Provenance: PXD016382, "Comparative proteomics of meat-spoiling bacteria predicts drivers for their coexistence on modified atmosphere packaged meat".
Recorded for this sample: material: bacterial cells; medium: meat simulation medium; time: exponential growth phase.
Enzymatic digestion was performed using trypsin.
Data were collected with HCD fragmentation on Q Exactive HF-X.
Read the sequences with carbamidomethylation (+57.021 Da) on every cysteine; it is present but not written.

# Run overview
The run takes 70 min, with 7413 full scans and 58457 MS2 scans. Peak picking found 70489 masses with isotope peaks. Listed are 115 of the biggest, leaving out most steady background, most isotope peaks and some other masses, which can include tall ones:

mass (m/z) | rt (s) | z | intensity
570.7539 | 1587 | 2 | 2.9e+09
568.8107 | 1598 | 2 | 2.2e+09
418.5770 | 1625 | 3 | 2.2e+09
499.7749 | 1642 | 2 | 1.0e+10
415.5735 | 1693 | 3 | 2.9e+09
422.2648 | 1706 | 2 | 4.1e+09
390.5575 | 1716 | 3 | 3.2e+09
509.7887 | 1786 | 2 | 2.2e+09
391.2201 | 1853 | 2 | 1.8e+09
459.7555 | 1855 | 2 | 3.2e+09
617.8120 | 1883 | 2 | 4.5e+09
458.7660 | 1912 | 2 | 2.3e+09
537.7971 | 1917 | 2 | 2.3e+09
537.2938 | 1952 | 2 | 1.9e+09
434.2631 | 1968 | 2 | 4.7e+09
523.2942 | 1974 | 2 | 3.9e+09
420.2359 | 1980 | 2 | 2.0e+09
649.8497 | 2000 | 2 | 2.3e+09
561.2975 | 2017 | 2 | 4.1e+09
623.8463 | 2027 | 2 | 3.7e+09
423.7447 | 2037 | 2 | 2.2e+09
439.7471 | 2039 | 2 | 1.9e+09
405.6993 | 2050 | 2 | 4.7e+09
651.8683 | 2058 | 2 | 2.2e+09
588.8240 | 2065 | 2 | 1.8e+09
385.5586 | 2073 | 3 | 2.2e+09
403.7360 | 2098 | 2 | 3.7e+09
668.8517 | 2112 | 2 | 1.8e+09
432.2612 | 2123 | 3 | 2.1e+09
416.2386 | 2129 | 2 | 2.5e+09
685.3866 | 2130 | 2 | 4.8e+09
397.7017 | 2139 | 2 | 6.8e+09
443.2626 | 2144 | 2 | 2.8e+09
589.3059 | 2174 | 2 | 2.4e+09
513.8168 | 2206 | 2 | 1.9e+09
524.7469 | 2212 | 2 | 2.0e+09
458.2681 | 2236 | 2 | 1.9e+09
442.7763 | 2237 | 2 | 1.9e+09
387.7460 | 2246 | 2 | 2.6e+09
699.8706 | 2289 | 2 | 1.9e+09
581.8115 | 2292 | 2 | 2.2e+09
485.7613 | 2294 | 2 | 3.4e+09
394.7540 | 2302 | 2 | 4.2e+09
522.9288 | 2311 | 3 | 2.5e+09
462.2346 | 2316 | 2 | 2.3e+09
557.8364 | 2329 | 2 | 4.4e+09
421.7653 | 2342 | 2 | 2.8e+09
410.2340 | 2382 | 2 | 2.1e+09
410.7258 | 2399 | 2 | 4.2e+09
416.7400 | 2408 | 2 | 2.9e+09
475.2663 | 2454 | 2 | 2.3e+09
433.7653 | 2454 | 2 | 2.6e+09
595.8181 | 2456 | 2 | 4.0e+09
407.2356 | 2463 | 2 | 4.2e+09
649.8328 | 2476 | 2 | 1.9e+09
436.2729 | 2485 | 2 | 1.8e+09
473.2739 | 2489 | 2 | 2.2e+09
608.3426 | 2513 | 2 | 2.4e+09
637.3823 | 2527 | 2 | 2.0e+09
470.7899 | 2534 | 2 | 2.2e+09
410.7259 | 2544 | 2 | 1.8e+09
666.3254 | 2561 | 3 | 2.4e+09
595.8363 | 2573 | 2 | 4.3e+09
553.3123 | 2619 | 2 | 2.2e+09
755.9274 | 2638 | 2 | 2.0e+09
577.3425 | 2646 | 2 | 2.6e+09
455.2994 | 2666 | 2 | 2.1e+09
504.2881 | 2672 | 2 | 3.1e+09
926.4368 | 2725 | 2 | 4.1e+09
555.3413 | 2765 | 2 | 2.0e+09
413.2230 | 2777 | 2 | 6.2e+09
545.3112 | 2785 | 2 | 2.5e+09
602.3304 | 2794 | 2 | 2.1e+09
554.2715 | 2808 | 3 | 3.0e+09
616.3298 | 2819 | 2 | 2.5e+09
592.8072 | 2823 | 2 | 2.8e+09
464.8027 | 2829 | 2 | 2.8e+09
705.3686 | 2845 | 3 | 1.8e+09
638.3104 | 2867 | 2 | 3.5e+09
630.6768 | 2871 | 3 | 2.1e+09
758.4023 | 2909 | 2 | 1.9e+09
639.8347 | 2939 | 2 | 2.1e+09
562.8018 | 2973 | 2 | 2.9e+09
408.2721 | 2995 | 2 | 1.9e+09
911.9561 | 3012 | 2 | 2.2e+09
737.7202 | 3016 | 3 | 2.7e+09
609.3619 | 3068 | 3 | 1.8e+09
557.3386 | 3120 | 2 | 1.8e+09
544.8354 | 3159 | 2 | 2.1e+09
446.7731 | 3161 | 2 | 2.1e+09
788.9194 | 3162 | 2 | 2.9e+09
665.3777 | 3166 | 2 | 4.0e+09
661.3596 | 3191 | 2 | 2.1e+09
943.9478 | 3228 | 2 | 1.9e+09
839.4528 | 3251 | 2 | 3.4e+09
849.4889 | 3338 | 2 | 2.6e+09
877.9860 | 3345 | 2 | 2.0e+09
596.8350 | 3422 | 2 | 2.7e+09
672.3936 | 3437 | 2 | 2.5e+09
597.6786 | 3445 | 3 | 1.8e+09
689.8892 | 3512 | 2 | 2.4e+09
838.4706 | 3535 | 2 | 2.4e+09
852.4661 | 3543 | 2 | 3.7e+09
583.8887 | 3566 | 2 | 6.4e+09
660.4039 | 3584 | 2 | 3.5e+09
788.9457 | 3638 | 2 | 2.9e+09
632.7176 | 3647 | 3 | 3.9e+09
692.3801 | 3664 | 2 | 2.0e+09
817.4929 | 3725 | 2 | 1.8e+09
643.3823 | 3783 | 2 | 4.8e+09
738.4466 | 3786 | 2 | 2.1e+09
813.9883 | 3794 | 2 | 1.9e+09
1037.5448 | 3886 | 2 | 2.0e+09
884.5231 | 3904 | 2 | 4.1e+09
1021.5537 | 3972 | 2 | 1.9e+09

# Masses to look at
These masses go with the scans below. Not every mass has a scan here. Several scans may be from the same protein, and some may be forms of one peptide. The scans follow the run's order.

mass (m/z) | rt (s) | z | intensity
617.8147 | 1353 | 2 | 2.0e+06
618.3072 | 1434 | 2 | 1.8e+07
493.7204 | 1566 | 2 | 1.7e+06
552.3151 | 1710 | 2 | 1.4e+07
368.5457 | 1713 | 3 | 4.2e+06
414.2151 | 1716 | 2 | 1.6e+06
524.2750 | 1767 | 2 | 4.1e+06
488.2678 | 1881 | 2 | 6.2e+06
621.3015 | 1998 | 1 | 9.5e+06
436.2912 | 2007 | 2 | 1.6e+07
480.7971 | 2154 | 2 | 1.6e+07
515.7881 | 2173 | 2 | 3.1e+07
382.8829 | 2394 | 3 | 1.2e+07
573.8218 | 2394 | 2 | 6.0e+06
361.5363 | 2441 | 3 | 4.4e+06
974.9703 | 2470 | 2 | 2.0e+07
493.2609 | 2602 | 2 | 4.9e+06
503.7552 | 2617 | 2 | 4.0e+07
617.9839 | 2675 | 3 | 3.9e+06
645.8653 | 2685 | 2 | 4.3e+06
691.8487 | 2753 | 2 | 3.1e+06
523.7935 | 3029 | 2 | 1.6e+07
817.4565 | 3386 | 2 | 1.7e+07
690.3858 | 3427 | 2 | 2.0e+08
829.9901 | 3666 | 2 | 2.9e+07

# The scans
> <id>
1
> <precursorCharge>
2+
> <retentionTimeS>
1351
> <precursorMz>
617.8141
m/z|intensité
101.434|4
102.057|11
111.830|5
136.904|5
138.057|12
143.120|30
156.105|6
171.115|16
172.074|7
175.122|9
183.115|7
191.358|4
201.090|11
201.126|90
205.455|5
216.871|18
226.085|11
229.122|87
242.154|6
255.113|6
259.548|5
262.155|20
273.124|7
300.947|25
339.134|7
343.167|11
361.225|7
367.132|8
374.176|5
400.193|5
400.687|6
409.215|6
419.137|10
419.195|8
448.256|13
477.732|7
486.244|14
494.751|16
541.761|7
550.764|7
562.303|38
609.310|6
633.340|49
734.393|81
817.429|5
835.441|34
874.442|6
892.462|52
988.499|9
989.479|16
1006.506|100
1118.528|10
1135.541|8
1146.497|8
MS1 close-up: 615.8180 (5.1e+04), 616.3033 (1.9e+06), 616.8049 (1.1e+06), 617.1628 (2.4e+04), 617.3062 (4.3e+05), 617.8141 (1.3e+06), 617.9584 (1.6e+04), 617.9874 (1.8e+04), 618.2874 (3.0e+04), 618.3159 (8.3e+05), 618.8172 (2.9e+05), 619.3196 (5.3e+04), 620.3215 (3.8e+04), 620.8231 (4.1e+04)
Shortlist:
1. VENGTTANSVSR, probability 99%
Protein: AcrB/AcrD/AcrF family protein (CNY62_07945, A0A1D2LEQ3)
Assigned peaks: 102.057 is E immonium | 172.074 is int. NG | 175.122 is y1 | 201.126 is a2 | 229.122 is b2 | 255.113 is int. NGT-H2O | 262.155 is y2 | 273.124 is int. NGT | 343.167 is b3 | 361.225 is y3 | 400.193 is b4 | 409.215 is y8-H2O^2 | 448.256 is y4 | 494.751 is y10-H2O^2 | 562.303 is y5 | 633.340 is y6 | 734.393 is y7 | 817.429 is y8-H2O | 835.441 is y8 | 892.462 is y9 | 988.499 is y10-H2O | 989.479 is y10-NH3 | 1006.506 is y10 | 1118.528 is y11-NH3 | 1135.541 is y11

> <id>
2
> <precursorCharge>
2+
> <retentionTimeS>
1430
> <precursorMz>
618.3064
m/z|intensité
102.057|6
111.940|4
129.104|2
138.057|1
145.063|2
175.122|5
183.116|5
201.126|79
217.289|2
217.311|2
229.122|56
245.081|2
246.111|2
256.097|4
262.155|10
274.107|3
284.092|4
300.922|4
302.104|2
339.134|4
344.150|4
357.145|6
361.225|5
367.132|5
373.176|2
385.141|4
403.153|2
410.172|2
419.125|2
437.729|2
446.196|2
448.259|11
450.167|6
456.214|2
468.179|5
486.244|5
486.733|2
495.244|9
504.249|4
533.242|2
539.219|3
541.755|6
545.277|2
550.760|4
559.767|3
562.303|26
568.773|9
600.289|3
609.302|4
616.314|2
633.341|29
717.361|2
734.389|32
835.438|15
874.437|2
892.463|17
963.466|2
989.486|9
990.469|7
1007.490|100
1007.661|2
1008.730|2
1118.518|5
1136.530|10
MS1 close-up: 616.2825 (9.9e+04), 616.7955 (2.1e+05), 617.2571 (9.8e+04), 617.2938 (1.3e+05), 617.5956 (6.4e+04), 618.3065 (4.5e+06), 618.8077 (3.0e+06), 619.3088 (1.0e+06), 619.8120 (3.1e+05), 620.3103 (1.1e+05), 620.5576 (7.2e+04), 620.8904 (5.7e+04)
Relative to scan 1, this peptide measures about 0.98 Da heavier. Recurring here: that scan's y2, y3, y4, y5, y6, y7, y8 and y9. Moved by the same mass: that scan's b3 to 344.150, y10 to 1007.490, y11 to 1136.530.
Shortlist:
1. VEN(+0.98)GTTANSVSR, probability 99%
Protein: AcrB/AcrD/AcrF family protein (CNY62_07945, A0A1D2LEQ3)
Assigned peaks: 102.057 is E immonium | 175.122 is y1 | 201.126 is a2 | 229.122 is b2 | 245.081 is int. EN(+0.98) | 256.097 is int. N(+0.98)GT-H2O | 262.155 is y2 | 274.107 is int. N(+0.98)GT | 284.092 is int. EN(+0.98)G-H2O | 302.104 is int. EN(+0.98)G | 344.150 is b3 | 361.225 is y3 | 403.153 is int. EN(+0.98)GT | 437.729 is y9-H2O^2 | 448.259 is y4 | 495.244 is y10-H2O^2 | 504.249 is y10^2 | 545.277 is y5-NH3 | 559.767 is y11-H2O^2 | 562.303 is y5 | 568.773 is y11^2 | 609.302 is parent-H2O^2 | 616.314 is y6-NH3 | 633.341 is y6 | 717.361 is y7-NH3 | 734.389 is y7 | 835.438 is y8 | 892.463 is y9 | 989.486 is y10-H2O | 990.469 is y10-NH3 | 1007.490 is y10 | 1118.518 is y11-H2O | 1136.530 is y11

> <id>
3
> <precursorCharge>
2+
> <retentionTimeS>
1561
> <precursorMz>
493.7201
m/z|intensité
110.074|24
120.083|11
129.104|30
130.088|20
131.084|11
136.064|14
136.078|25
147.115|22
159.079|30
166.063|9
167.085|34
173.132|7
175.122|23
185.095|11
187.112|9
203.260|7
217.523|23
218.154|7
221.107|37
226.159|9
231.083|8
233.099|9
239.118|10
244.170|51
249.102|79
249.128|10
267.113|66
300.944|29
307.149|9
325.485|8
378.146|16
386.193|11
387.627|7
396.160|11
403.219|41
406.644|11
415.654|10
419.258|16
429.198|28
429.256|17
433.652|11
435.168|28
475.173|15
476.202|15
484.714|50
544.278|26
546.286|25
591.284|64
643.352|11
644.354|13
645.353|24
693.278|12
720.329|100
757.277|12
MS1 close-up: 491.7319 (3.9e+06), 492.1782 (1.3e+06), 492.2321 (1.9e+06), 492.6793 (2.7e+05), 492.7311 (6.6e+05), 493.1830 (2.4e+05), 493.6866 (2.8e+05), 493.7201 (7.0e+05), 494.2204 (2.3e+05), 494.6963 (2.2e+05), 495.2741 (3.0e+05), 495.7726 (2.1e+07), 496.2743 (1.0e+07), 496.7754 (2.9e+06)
Shortlist:
1. EHEGMPMR, probability 98%
Protein: AcrB/AcrD/AcrF family protein (CNY62_07945, A0A1D2LEQ3)
Assigned peaks: 110.074 is H immonium | 175.122 is y1 | 239.118 is a2 | 249.102 is b2-H2O | 267.113 is b2 | 378.146 is b3-H2O | 386.193 is y3-NH3 | 396.160 is b3 | 403.219 is y3 | 429.198 is y7^2 | 435.168 is b4-H2O | 484.714 is parent-H2O^2 | 591.284 is y5 | 720.329 is y6

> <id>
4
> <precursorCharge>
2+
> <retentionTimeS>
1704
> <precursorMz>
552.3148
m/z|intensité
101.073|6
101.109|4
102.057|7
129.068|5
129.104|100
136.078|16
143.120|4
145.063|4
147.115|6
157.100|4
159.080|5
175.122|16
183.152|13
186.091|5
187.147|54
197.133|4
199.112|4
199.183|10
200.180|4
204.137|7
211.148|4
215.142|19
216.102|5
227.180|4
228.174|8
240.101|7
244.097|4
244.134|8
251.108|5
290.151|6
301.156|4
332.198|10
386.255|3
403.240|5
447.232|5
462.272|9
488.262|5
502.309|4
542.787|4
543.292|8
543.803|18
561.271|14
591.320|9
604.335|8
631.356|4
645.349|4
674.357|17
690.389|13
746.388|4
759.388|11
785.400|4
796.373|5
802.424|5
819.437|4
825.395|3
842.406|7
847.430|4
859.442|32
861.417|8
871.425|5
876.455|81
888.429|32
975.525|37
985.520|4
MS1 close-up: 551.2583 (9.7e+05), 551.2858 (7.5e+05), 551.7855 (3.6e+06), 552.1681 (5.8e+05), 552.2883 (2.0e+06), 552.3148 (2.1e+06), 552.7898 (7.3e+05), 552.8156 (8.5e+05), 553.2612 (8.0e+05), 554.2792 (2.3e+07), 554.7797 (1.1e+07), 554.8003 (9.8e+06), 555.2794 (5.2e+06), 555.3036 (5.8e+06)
Shortlist:
1. KVGEVESISR, probability 99%
Protein: AcrB/AcrD/AcrF family protein (CNY62_07945, A0A1D2LEQ3)
Assigned peaks: 101.109 is a1 | 102.057 is E immonium | 175.122 is y1 | 200.180 is a2 | 211.148 is b2-NH3 | 228.174 is b2 | 462.272 is y4 | 488.262 is y9^2 | 543.803 is parent-NH3^2 | 591.320 is y5 | 690.389 is y6 | 819.437 is y7 | 876.455 is y8 | 975.525 is y9

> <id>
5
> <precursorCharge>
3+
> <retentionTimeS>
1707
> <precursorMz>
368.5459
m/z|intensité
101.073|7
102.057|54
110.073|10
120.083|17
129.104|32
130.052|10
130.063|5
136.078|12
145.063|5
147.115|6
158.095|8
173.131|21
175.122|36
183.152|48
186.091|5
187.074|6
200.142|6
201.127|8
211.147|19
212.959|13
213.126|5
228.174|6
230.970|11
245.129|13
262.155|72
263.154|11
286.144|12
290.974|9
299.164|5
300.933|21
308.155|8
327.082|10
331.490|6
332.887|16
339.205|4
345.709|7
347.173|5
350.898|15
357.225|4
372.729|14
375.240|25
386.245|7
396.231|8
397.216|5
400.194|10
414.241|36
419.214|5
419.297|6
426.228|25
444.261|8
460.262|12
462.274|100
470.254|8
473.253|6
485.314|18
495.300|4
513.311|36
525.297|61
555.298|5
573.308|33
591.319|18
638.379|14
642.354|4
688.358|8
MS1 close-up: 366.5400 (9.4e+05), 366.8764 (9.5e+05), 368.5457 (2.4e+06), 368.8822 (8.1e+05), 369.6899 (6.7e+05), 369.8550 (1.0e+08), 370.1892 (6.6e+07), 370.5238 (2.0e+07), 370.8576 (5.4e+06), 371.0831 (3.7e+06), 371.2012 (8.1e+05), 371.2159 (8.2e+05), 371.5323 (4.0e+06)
Same neutral mass as scan 4, at another charge and at about the same time. Recurring here: that scan's b2, y1, y4 and y5.
Shortlist:
1. KVGEVESISR, probability 99%
Protein: AcrB/AcrD/AcrF family protein (CNY62_07945, A0A1D2LEQ3)
Assigned peaks: 102.057 is E immonium | 158.095 is y1-NH3 | 173.131 is int. SI-CO | 175.122 is y1 | 187.074 is int. GE | 201.127 is int. SI | 211.147 is b2-NH3 | 228.174 is b2 | 245.129 is y2-NH3 | 262.155 is y2 | 286.144 is int. VGE | 375.240 is y3 | 386.245 is a4 | 396.231 is b4-H2O | 397.216 is b4-NH3 | 414.241 is b4 | 444.261 is y4-H2O | 462.274 is y4 | 485.314 is a5 | 495.300 is b5-H2O | 513.311 is b5 | 573.308 is y5-H2O | 591.319 is y5 | 642.354 is b6

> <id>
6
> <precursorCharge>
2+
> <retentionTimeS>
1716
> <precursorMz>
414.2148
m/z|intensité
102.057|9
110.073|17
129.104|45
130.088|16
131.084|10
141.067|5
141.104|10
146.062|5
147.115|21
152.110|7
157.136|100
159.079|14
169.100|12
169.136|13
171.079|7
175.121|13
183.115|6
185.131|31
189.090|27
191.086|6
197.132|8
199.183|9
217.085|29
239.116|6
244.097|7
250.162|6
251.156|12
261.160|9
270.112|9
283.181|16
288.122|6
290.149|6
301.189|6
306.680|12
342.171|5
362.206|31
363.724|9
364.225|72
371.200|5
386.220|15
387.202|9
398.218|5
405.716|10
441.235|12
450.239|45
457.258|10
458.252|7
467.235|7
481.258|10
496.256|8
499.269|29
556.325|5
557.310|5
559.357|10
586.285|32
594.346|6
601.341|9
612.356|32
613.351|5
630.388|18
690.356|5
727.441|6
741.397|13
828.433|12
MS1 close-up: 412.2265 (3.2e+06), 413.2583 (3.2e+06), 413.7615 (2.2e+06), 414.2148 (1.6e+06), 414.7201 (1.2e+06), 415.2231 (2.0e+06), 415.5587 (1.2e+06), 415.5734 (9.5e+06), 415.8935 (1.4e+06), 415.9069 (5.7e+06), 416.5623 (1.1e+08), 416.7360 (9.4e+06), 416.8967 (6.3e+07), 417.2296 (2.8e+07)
Shortlist:
1. M(+15.99)AIGYTR, probability 90%
Protein: AcrB/AcrD/AcrF family protein (CNY62_07945, A0A1D2LEQ3)
Assigned peaks: 175.121 is y1 | 191.086 is a2 | 496.256 is y4

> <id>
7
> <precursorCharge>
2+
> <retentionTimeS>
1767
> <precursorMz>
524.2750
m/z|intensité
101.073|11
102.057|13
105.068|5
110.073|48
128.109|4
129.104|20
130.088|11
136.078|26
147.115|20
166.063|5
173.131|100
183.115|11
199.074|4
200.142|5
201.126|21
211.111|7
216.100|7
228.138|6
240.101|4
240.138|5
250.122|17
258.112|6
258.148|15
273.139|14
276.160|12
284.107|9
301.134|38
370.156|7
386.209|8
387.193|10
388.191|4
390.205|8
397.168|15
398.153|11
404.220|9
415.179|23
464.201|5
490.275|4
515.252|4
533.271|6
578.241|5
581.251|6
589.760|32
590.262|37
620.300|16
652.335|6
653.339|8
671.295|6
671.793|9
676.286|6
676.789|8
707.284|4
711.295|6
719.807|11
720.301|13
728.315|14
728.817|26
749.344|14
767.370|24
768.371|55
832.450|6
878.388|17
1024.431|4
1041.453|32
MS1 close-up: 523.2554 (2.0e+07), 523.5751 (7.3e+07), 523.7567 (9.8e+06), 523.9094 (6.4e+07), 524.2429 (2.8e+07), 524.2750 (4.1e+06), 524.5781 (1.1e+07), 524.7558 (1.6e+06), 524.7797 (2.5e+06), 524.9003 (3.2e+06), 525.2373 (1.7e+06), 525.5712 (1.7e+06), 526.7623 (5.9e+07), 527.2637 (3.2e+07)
Shortlist:
1. SQESVVVDGK, probability 45%
Protein: AcrB/AcrD/AcrF family protein (CNY62_07945, A0A1D2LEQ3), if the peptide is right
Assigned peaks: 130.088 is y1-NH3 | 147.115 is y1 | 199.074 is b2-NH3 | 216.100 is b2 | 832.450 is y8

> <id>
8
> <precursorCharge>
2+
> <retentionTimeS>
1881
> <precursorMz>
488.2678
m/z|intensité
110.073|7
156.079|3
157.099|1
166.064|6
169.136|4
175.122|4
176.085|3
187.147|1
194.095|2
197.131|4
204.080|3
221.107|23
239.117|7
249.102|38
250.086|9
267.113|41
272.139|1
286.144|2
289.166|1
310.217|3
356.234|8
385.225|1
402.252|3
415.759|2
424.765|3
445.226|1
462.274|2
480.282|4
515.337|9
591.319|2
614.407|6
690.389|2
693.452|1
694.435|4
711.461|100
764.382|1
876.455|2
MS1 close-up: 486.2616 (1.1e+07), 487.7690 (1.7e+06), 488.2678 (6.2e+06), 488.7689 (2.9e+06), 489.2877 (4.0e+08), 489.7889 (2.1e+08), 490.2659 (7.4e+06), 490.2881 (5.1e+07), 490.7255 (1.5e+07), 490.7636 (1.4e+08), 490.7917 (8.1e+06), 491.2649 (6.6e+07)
Against scan 4, the neutral mass is about 128.09 Da lighter. The peaks in common include scan 4's y1, y4, y5, y6 and y8.
Shortlist:
1. VGEVESISR, probability 90%
Protein: AcrB/AcrD/AcrF family protein (CNY62_07945, A0A1D2LEQ3)
Assigned peaks: 157.099 is b2 | 175.122 is y1 | 286.144 is b3 | 462.274 is y4 | 591.319 is y5 | 690.389 is y6 | 876.455 is y8

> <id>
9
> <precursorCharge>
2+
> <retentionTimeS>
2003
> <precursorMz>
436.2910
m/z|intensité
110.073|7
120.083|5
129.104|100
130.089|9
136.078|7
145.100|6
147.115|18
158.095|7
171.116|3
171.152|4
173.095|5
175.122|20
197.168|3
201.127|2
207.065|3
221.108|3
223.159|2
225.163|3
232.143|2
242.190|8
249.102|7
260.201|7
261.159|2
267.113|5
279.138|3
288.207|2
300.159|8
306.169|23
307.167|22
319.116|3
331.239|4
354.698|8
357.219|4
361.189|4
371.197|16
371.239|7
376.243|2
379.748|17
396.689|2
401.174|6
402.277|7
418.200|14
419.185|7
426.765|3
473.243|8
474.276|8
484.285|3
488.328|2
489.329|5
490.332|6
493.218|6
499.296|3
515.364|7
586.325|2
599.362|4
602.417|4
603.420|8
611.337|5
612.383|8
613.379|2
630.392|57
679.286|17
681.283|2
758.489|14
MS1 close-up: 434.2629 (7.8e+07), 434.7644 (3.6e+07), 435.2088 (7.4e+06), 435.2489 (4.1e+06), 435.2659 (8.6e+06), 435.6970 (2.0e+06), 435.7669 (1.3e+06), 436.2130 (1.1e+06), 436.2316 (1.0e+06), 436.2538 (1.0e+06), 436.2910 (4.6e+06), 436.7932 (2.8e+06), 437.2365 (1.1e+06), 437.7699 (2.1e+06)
Shortlist:
1. LKDIAAIK, probability 95%
Protein: AcrB/AcrD/AcrF family protein (CNY62_07945, A0A1D2LEQ3)
Assigned peaks: 129.104 is y1-H2O | 130.089 is y1-NH3 | 147.115 is y1 | 225.163 is b2-NH3 | 242.190 is b2 | 260.201 is y2 | 300.159 is int. DIA | 331.239 is y3 | 357.219 is b3 | 371.197 is int. DIAA | 379.748 is y7^2 | 402.277 is y4 | 515.364 is y5 | 612.383 is b6 | 630.392 is y6 | 758.489 is y7

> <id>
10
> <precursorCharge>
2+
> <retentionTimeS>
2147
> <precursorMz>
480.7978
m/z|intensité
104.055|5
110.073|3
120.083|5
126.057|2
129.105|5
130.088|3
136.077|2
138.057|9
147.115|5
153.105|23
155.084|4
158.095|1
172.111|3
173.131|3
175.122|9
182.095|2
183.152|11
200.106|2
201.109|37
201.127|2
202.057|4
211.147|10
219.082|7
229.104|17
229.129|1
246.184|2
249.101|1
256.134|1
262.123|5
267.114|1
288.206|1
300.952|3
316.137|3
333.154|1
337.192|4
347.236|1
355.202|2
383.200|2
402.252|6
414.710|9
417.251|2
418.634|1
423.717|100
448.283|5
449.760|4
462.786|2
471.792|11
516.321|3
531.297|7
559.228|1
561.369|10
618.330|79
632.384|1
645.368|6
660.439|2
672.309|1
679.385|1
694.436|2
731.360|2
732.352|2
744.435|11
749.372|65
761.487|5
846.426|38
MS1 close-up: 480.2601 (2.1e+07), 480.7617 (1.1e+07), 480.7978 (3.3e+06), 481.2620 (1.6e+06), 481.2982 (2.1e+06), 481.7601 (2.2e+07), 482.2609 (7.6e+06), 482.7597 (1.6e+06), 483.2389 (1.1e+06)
Shortlist:
1. QATVLTTVK, probability 90%
Protein: AcrB/AcrD/AcrF family protein (CNY62_07945, A0A1D2LEQ3)
Assigned peaks: 129.105 is y1-H2O | 130.088 is y1-NH3 | 147.115 is y1 | 172.111 is a2 | 182.095 is b2-H2O | 200.106 is b2 | 246.184 is y2 | 347.236 is y3 | 383.200 is b4-NH3 | 448.283 is y4 | 471.792 is parent-H2O^2 | 561.369 is y5 | 660.439 is y6 | 761.487 is y7
Probably co-isolated: IPMSENIR, charge 2, m/z 480.26; its peaks: 175.122 is y1 | 211.147 is b2 | 288.206 is y2 | 402.252 is y3 | 531.297 is y4 | 618.330 is y5 | 672.309 is b6 | 749.372 is y6 | 846.426 is y7

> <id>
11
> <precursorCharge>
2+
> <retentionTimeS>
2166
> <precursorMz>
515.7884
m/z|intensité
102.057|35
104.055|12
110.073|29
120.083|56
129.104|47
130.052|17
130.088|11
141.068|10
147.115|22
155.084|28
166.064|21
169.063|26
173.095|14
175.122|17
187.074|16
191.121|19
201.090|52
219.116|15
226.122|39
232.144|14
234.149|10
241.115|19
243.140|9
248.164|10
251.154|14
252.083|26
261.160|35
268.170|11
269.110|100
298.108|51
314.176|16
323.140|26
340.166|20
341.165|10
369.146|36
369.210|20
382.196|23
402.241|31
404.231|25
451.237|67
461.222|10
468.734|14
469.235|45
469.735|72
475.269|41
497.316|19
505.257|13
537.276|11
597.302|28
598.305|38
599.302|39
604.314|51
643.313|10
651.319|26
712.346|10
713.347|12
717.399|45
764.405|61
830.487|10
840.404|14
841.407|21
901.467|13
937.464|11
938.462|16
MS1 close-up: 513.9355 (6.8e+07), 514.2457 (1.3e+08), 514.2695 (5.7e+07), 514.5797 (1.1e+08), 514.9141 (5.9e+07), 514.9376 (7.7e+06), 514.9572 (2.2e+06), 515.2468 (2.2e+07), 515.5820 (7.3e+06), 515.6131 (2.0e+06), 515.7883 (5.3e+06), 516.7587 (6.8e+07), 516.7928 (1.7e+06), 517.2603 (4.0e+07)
Shortlist:
1. EAILEAGATR, probability 99%
Protein: AcrB/AcrD/AcrF family protein (CNY62_07945, A0A1D2LEQ3)
Assigned peaks: 102.057 is a1 | 173.095 is a2 | 175.122 is y1 | 201.090 is b2 | 314.176 is b3 | 404.231 is y4 | 475.269 is y5 | 604.314 is y6 | 717.399 is y7 | 830.487 is y8

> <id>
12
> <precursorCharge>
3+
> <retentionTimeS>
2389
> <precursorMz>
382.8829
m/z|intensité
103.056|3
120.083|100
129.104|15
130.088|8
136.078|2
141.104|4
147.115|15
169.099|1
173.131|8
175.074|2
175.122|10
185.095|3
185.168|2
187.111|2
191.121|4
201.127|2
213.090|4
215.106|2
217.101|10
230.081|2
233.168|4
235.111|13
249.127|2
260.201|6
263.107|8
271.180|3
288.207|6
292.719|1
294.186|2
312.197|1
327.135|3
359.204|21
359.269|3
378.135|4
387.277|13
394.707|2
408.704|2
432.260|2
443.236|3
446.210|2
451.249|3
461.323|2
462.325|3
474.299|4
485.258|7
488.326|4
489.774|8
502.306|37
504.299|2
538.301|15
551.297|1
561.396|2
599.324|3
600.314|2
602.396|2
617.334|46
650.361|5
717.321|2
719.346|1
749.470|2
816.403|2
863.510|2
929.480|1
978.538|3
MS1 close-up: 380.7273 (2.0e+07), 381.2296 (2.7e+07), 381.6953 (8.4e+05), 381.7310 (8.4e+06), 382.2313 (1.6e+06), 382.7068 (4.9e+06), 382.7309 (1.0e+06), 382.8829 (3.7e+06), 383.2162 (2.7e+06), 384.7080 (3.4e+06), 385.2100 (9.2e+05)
Shortlist:
1. APDNFKDVLK, probability 99%
Protein: AcrB/AcrD/AcrF family protein (CNY62_07945, A0A1D2LEQ3)
Assigned peaks: 120.083 is F immonium | 129.104 is y1-H2O | 130.088 is y1-NH3 | 141.104 is a2 | 147.115 is y1 | 169.099 is b2 | 260.201 is y2 | 327.135 is int. PDN | 359.204 is y9^3 | 359.269 is y3 | 432.260 is y7^2 | 474.299 is y4 | 489.774 is y8^2 | 538.301 is y9^2 | 602.396 is y5 | 749.470 is y6 | 863.510 is y7 | 978.538 is y8

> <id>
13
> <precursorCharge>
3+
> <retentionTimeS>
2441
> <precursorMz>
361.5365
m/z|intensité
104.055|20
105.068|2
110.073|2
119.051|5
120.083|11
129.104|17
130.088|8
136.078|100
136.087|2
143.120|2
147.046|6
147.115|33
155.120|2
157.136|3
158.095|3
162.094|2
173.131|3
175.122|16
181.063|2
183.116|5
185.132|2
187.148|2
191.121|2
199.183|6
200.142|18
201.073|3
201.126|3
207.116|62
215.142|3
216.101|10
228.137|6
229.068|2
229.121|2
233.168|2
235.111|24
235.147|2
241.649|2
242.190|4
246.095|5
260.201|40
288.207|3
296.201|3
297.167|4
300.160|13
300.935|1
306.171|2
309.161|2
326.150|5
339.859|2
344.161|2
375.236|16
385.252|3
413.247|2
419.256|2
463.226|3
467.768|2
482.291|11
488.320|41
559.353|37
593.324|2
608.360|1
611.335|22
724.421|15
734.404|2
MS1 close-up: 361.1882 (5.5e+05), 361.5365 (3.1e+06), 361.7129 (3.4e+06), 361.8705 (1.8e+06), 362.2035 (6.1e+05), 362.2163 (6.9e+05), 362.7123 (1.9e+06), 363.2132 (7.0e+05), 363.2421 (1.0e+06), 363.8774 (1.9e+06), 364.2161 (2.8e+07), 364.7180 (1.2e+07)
Shortlist:
1. MNIIEGHLR, probability 99%
Protein: 6,7-dimethyl-8-ribityllumazine synthase (ribH, A0A1D2LNM6)
Assigned peaks: 104.055 is M immonium | 110.073 is H immonium | 158.095 is y1-NH3 | 175.122 is y1 | 229.068 is b2-NH3 | 241.649 is y4^2 | 246.095 is b2 | 288.207 is y2 | 297.167 is y5-H2O^2 | 306.171 is y5^2 | 419.256 is y7^2 | 467.768 is y8-NH3^2 | 482.291 is y4 | 593.324 is y5-H2O | 611.335 is y5 | 724.421 is y6

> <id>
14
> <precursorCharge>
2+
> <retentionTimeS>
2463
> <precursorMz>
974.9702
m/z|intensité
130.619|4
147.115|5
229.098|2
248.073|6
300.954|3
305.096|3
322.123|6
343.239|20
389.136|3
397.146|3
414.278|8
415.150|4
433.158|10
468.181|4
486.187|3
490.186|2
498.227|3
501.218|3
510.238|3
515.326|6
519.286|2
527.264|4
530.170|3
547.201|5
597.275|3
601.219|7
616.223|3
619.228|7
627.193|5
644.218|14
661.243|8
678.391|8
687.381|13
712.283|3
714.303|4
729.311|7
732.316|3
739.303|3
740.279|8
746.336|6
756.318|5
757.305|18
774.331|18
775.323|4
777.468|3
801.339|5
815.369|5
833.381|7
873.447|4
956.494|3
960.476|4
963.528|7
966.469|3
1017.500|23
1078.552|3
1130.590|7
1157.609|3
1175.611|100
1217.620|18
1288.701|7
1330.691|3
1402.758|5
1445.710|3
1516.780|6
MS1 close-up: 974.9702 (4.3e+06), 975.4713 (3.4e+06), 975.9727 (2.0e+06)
Shortlist:
1. ETDSADISIGSGEPASDVAK, probability 99%
Protein: YceG-like family protein (CNY62_01910, A0A1D2KV89)
Assigned peaks: 147.115 is y1 | 389.136 is int. DSAD | 415.150 is b4-H2O | 433.158 is b4 | 486.187 is b5-H2O | 519.286 is y5 | 601.219 is b6-H2O | 619.228 is b6 | 687.381 is y7 | 714.303 is b7-H2O | 732.316 is b7 | 801.339 is b8-H2O | 873.447 is y9 | 960.476 is y10 | 966.469 is parent-NH3^2 | 1017.500 is y11 | 1130.590 is y12 | 1217.620 is y13 | 1330.691 is y14 | 1516.780 is y16
Probably co-isolated: CSGQNNIPDGEVYTAPVK, charge 2, m/z 974.96; its peaks: 248.073 is b2 | 305.096 is b3 | 343.239 is y3 | 414.278 is y4 | 515.326 is y5 | 547.201 is b5 | 661.243 is b6 | 678.391 is y6 | 774.331 is b7 | 777.468 is y7 | 963.528 is y9 | 1078.552 is y10 | 1175.611 is y11 | 1288.701 is y12

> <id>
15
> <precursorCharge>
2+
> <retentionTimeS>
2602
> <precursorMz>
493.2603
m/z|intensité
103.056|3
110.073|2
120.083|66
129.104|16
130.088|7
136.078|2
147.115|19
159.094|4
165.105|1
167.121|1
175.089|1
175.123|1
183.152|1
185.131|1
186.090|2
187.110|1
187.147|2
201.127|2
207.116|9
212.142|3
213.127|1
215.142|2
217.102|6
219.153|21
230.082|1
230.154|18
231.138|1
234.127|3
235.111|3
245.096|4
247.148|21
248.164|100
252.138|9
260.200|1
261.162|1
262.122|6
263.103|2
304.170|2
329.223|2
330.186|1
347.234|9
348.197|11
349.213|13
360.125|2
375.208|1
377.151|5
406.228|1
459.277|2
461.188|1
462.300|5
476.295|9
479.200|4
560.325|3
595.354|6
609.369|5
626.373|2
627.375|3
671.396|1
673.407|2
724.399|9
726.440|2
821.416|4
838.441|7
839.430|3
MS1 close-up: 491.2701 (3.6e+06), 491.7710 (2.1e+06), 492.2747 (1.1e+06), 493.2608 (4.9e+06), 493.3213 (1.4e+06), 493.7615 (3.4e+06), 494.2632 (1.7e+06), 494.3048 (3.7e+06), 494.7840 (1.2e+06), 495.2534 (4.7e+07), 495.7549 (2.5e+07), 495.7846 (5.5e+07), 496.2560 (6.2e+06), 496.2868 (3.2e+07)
Shortlist:
1. FNDFITTK, probability 99%
Protein: 6,7-dimethyl-8-ribityllumazine synthase (ribH, A0A1D2LNM6)
Assigned peaks: 120.083 is F immonium | 129.104 is y1-H2O | 130.088 is y1-NH3 | 147.115 is y1 | 187.147 is int. IT-CO | 215.142 is int. IT | 230.082 is int. ND | 230.154 is y2-H2O | 231.138 is y2-NH3 | 234.127 is a2 | 245.096 is b2-NH3 | 248.164 is y2 | 261.162 is int. FI | 262.122 is b2 | 349.213 is y3 | 360.125 is b3-NH3 | 377.151 is b3 | 462.300 is y4 | 609.369 is y5 | 724.399 is y6 | 821.416 is y7-NH3 | 838.441 is y7

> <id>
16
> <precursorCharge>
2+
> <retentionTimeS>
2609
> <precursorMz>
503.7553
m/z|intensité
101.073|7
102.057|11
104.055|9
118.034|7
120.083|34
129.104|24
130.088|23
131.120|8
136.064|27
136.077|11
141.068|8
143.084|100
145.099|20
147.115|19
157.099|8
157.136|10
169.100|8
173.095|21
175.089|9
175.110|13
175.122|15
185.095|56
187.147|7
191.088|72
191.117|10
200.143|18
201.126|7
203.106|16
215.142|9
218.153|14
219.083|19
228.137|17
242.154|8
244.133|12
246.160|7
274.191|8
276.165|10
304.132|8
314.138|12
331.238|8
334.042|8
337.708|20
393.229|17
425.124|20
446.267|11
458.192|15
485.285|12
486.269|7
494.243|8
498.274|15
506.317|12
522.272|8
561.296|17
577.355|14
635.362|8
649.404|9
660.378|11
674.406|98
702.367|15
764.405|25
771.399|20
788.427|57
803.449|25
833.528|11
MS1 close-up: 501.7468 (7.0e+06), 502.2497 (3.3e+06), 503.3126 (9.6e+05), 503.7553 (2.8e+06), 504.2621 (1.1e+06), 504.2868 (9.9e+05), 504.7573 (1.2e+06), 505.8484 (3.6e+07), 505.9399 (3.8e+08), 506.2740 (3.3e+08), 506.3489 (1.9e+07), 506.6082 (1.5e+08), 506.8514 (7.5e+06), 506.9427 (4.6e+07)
Shortlist:
1. SMNLDDIAK, probability 99%
Protein: YceG-like family protein (CNY62_01910, A0A1D2KV89)
Assigned peaks: 104.055 is M immonium | 129.104 is y1-H2O | 130.088 is y1-NH3 | 147.115 is y1 | 191.088 is a2 | 200.143 is y2-H2O | 201.126 is y2-NH3 | 218.153 is y2 | 219.083 is b2 | 331.238 is y3 | 446.267 is y4 | 458.192 is int. NLDD | 561.296 is y5 | 771.399 is y7-NH3 | 788.427 is y7

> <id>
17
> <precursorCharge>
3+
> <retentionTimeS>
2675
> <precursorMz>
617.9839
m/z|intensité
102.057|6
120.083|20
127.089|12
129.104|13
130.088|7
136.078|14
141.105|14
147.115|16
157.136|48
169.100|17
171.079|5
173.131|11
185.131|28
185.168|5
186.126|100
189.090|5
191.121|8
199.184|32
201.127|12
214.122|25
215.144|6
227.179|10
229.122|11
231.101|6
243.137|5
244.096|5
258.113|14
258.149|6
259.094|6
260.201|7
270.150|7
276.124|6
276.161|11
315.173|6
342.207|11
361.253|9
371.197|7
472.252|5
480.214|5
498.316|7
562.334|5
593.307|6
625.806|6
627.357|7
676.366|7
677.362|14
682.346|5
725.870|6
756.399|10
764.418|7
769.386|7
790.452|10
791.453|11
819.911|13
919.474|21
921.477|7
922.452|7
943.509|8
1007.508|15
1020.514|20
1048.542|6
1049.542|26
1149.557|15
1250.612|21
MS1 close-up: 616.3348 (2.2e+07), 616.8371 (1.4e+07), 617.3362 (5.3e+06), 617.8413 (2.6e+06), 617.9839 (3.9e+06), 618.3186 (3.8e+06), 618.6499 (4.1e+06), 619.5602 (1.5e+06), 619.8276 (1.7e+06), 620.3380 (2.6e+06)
Shortlist:
1. NVTSSLTETYEEHTLK, probability 90%
Protein: AcrB/AcrD/AcrF family protein (CNY62_07945, A0A1D2LEQ3)
Assigned peaks: 102.057 is E immonium | 129.104 is y1-H2O | 130.088 is y1-NH3 | 136.078 is Y immonium | 147.115 is y1 | 186.126 is a2 | 214.122 is b2 | 258.113 is int. TSS-H2O | 260.201 is y2 | 276.124 is int. TSS | 315.173 is b3 | 361.253 is y3 | 498.316 is y4 | 625.806 is y10^2 | 627.357 is y5 | 682.346 is y11^2 | 725.870 is y12^2 | 756.399 is y6 | 769.386 is y13^2 | 819.911 is y14^2 | 919.474 is y7 | 1020.514 is y8 | 1149.557 is y9 | 1250.612 is y10

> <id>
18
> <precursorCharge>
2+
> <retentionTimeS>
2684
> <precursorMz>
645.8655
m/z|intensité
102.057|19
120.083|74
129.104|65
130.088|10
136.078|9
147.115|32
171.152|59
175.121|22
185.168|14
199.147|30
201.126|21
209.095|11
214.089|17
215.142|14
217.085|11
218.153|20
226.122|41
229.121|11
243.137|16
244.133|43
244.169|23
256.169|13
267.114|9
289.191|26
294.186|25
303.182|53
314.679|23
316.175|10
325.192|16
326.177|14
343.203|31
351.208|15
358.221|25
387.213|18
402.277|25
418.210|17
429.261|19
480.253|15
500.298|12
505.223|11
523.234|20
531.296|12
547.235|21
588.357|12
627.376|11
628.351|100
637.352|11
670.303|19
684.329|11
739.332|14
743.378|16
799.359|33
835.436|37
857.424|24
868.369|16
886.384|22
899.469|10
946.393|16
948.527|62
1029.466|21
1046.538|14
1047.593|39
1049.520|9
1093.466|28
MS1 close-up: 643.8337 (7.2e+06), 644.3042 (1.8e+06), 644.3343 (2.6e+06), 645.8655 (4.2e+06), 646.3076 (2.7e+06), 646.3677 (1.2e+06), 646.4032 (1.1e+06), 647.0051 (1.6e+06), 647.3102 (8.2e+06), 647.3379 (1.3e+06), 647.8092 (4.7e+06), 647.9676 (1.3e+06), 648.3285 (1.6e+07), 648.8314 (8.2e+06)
Shortlist:
1. DKVLNQIEGFK, probability 99%
Protein: AcrB/AcrD/AcrF family protein (CNY62_07945, A0A1D2LEQ3)
Assigned peaks: 102.057 is E immonium | 120.083 is F immonium | 129.104 is y1-H2O | 130.088 is y1-NH3 | 147.115 is y1 | 226.122 is b2-H2O | 244.133 is b2 | 294.186 is y2 | 325.192 is b3-H2O | 326.177 is b3-NH3 | 343.203 is b3 | 351.208 is y3 | 480.253 is y4 | 588.357 is y10^2 | 637.352 is parent-NH3^2 | 835.436 is y7 | 948.527 is y8 | 1047.593 is y9

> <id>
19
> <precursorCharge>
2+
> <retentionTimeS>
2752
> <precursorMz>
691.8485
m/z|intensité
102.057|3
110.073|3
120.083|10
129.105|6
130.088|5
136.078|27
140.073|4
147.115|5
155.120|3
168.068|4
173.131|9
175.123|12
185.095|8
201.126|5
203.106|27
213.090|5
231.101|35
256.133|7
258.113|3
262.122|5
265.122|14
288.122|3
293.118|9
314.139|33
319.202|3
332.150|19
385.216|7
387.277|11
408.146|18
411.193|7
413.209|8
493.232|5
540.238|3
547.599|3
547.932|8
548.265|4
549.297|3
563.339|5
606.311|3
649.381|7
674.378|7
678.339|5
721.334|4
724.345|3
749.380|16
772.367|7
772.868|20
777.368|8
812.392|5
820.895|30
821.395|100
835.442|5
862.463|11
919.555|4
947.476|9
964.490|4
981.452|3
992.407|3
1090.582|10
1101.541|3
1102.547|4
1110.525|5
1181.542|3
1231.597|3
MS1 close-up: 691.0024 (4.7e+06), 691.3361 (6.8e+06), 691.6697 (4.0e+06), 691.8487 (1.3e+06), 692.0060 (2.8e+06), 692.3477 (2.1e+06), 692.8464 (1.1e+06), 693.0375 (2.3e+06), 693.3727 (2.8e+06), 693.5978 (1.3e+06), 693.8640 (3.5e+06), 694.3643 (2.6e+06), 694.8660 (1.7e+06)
Shortlist:
1. YEDLLAETETAK, probability 99%
Protein: YceG-like family protein (CNY62_01910, A0A1D2KV89)
Assigned peaks: 102.057 is E immonium | 129.105 is y1-H2O | 130.088 is y1-NH3 | 136.078 is Y immonium | 147.115 is y1 | 201.126 is y2-NH3 | 265.122 is a2 | 293.118 is b2 | 319.202 is y3 | 408.146 is b3 | 549.297 is y5 | 678.339 is y6 | 749.380 is y7 | 862.463 is y8 | 1090.582 is y10
Probably co-isolated: TETVPPTDEHEADFDIVR, charge 3, m/z 691.00; its peaks: 175.123 is y1 | 231.101 is b2 | 332.150 is b3 | 387.277 is y3 | 649.381 is y5 | 835.442 is y7 | 964.490 is y8

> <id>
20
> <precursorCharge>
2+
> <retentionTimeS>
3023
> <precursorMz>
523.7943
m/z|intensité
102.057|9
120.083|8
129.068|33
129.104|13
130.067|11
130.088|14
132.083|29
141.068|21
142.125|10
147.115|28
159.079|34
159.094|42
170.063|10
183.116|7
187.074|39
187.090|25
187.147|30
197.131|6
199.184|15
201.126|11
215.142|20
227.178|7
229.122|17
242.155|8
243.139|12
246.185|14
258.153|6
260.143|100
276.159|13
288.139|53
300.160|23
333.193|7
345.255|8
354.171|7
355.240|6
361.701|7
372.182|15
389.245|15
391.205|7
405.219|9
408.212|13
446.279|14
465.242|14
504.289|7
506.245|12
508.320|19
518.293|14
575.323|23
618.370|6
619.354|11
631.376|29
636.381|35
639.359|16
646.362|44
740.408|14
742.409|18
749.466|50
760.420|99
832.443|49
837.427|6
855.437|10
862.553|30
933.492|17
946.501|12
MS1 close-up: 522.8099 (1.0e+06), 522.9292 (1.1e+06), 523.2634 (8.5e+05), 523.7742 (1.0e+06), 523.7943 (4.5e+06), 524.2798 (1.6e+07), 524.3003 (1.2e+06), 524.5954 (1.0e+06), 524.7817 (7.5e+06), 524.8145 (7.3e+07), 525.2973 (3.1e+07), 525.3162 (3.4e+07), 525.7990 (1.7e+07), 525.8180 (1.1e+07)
Shortlist:
1. ITWAELASR, probability 99%
Protein: Putative transcriptional regulator, AsnC/Lrp family (BTBSAS_80006, A0A2X0PY00)
Assigned peaks: 102.057 is E immonium | 159.094 is W immonium | 187.147 is a2 | 197.131 is b2-H2O | 215.142 is b2 | 333.193 is y3 | 408.212 is y7-NH3^2 | 446.279 is y4 | 575.323 is y5 | 646.362 is y6 | 832.443 is y7 | 933.492 is y8

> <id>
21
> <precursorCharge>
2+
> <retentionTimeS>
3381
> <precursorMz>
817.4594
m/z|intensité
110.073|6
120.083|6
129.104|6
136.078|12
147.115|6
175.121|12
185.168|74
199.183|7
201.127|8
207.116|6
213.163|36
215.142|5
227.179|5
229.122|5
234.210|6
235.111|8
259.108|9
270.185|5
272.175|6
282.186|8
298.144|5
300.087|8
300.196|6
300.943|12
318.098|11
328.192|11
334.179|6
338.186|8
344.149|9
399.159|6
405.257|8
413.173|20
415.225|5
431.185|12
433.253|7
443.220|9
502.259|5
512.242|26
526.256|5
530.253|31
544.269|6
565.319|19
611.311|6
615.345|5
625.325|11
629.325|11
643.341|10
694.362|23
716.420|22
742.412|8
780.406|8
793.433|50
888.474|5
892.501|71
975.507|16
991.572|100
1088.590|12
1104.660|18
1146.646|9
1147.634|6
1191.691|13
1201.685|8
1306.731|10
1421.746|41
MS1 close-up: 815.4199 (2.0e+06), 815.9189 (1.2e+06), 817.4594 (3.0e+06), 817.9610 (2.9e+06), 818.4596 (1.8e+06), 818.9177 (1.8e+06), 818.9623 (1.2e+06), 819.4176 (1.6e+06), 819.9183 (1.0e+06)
Shortlist:
1. VIDDSIVVVENIYR, probability 99%
Protein: AcrB/AcrD/AcrF family protein (CNY62_07945, A0A1D2LEQ3)
Assigned peaks: 136.078 is Y immonium | 175.121 is y1 | 185.168 is a2 | 201.127 is int. SI | 213.163 is b2 | 229.122 is int. ID | 300.087 is int. DDS-H2O | 300.196 is a3 | 318.098 is int. DDS | 328.192 is b3 | 338.186 is y2 | 344.149 is int. IDD | 415.225 is a4 | 431.185 is int. IDDS | 443.220 is b4 | 502.259 is a5 | 512.242 is b5-H2O | 530.253 is b5 | 565.319 is y4 | 615.345 is a6 | 625.325 is b6-H2O | 643.341 is b6 | 694.362 is y5 | 742.412 is b7 | 793.433 is y6 | 892.501 is y7 | 991.572 is y8 | 1104.660 is y9 | 1191.691 is y10 | 1306.731 is y11 | 1421.746 is y12

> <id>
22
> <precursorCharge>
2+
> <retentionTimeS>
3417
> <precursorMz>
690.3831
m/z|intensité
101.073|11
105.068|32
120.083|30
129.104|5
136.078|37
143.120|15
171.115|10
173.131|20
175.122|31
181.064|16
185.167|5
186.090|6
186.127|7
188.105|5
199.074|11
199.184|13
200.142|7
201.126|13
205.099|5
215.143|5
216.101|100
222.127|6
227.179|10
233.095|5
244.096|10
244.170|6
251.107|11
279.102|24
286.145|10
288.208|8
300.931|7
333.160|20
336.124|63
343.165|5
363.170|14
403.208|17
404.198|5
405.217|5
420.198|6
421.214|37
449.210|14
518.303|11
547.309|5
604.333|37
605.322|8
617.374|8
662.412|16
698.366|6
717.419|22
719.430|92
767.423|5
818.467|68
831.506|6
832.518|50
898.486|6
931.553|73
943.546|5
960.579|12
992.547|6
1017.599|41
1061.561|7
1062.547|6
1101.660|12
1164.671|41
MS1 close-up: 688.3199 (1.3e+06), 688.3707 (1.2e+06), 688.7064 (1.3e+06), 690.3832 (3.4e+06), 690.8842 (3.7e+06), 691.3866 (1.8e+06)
Shortlist:
1. YDGIITLGCVIR, probability 99%
Protein: 6,7-dimethyl-8-ribityllumazine synthase (ribH, A0A1D2LNM6)
Assigned peaks: 136.078 is Y immonium | 175.122 is y1 | 251.107 is a2 | 279.102 is b2 | 286.145 is int. DGI | 288.208 is y2 | 336.124 is b3 | 421.214 is a4 | 449.210 is b4 | 547.309 is y4 | 604.333 is y5 | 717.419 is y6 | 818.467 is y7 | 931.553 is y8 | 1101.660 is y10

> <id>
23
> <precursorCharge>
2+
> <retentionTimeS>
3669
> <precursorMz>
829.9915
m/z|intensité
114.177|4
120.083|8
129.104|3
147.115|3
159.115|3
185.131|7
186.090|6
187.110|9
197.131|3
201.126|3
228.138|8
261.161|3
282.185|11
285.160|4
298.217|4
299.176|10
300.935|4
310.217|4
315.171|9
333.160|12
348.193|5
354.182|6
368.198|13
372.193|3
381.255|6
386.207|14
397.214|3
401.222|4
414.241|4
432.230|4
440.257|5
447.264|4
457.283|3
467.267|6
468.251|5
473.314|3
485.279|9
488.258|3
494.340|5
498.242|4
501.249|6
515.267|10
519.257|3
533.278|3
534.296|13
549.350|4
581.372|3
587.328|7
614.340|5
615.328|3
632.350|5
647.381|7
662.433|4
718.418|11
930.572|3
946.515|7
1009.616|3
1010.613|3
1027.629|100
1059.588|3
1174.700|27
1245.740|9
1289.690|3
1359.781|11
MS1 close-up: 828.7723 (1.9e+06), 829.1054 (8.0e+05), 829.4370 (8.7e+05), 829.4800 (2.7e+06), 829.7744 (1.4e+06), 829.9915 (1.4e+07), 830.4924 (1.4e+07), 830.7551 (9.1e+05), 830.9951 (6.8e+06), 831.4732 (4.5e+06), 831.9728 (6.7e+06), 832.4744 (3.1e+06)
Shortlist:
1. VSINAFPVIALSVSNK, probability 99%
Protein: AcrB/AcrD/AcrF family protein (CNY62_07945, A0A1D2LEQ3)
Assigned peaks: 120.083 is F immonium | 129.104 is y1-H2O | 147.115 is y1 | 159.115 is a2 | 186.090 is int. NA | 187.110 is b2 | 197.131 is int. PV | 201.126 is int. SI | 228.138 is int. IN | 261.161 is y2 | 282.185 is b3-H2O | 299.176 is int. INA | 310.217 is int. PVI | 315.171 is int. SIN | 333.160 is int. NAF | 348.193 is y3 | 381.255 is int. PVIA | 386.207 is int. SINA | 397.214 is b4-NH3 | 414.241 is b4 | 447.264 is y4 | 457.283 is a5 | 467.267 is b5-H2O | 468.251 is b5-NH3 | 485.279 is b5 | 494.340 is int. PVIAL | 534.296 is y5 | 581.372 is int. PVIALS | 614.340 is b6-H2O | 615.328 is b6-NH3 | 632.350 is b6 | 647.381 is y6 | 718.418 is y7 | 930.572 is y9 | 1009.616 is y10-H2O | 1010.613 is y10-H2O M+1 | 1027.629 is y10 | 1174.700 is y11 | 1245.740 is y12 | 1359.781 is y13
Probably co-isolated: LALATELGADMVINVK, charge 2, m/z 829.48; its peaks: 185.131 is b2 | 298.217 is b3 | 473.314 is y4 | 946.515 is y9 | 1289.690 is y12

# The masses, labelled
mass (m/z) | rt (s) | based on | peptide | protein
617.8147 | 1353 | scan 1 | VENGTTANSVSR | AcrB/AcrD/AcrF family protein (A0A1D2LEQ3)
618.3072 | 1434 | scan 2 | VEN(+0.98)GTTANSVSR | AcrB/AcrD/AcrF family protein (A0A1D2LEQ3)
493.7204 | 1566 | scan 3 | EHEGMPMR | AcrB/AcrD/AcrF family protein (A0A1D2LEQ3)
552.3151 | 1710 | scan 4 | KVGEVESISR | AcrB/AcrD/AcrF family protein (A0A1D2LEQ3)
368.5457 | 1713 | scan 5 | KVGEVESISR | AcrB/AcrD/AcrF family protein (A0A1D2LEQ3)
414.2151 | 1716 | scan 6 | M(+15.99)AIGYTR | AcrB/AcrD/AcrF family protein (A0A1D2LEQ3)
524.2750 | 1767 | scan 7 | SQESVVVDGK (only a guess) | AcrB/AcrD/AcrF family protein (A0A1D2LEQ3), if the peptide is right
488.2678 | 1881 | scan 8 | VGEVESISR | AcrB/AcrD/AcrF family protein (A0A1D2LEQ3)
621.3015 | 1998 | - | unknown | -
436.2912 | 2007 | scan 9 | LKDIAAIK | AcrB/AcrD/AcrF family protein (A0A1D2LEQ3)
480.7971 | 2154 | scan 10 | QATVLTTVK | AcrB/AcrD/AcrF family protein (A0A1D2LEQ3)
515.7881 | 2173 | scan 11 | EAILEAGATR | AcrB/AcrD/AcrF family protein (A0A1D2LEQ3)
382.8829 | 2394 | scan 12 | APDNFKDVLK | AcrB/AcrD/AcrF family protein (A0A1D2LEQ3)
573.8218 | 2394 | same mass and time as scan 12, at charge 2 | APDNFKDVLK | AcrB/AcrD/AcrF family protein (A0A1D2LEQ3)
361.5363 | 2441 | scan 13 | MNIIEGHLR | ribH
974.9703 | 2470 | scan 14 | ETDSADISIGSGEPASDVAK | YceG-like family protein (A0A1D2KV89)
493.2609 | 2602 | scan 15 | FNDFITTK | ribH
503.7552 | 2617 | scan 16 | SMNLDDIAK | YceG-like family protein (A0A1D2KV89)
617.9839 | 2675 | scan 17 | NVTSSLTETYEEHTLK | AcrB/AcrD/AcrF family protein (A0A1D2LEQ3)
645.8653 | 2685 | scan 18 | DKVLNQIEGFK | AcrB/AcrD/AcrF family protein (A0A1D2LEQ3)
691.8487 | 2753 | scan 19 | YEDLLAETETAK | YceG-like family protein (A0A1D2KV89)
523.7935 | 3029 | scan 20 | ITWAELASR | Putative transcriptional regulator, AsnC/Lrp family (A0A2X0PY00)
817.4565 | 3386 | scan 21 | VIDDSIVVVENIYR | AcrB/AcrD/AcrF family protein (A0A1D2LEQ3)
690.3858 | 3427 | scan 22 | YDGIITLGCVIR | ribH
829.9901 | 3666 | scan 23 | VSINAFPVIALSVSNK | AcrB/AcrD/AcrF family protein (A0A1D2LEQ3)

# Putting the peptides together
- Scans 1, 2, 3, 4, 5, 6, 8, 9, 10, 11, 12, 17, 18, 21 and 23: 13 peptides of AcrB/AcrD/AcrF family protein (CNY62_07945, A0A1D2LEQ3). These scans cover residues 130-145, 268-285, 408-421, 522-528, 642-652, 701-716, 741-749, 765-774, 793-804 and 940-957 of its 1028 residues. Scan 7 may belong here too.
- Scans 13, 15 and 22: 3 peptides of 6,7-dimethyl-8-ribityllumazine synthase (ribH, A0A1D2LNM6). These scans cover residues 1-9, 22-29 and 72-83 of its 154 residues.
- Scans 14, 16 and 19: 3 peptides of YceG-like family protein (CNY62_01910, A0A1D2KV89). These scans cover residues 58-69, 98-117 and 154-162 of its 168 residues.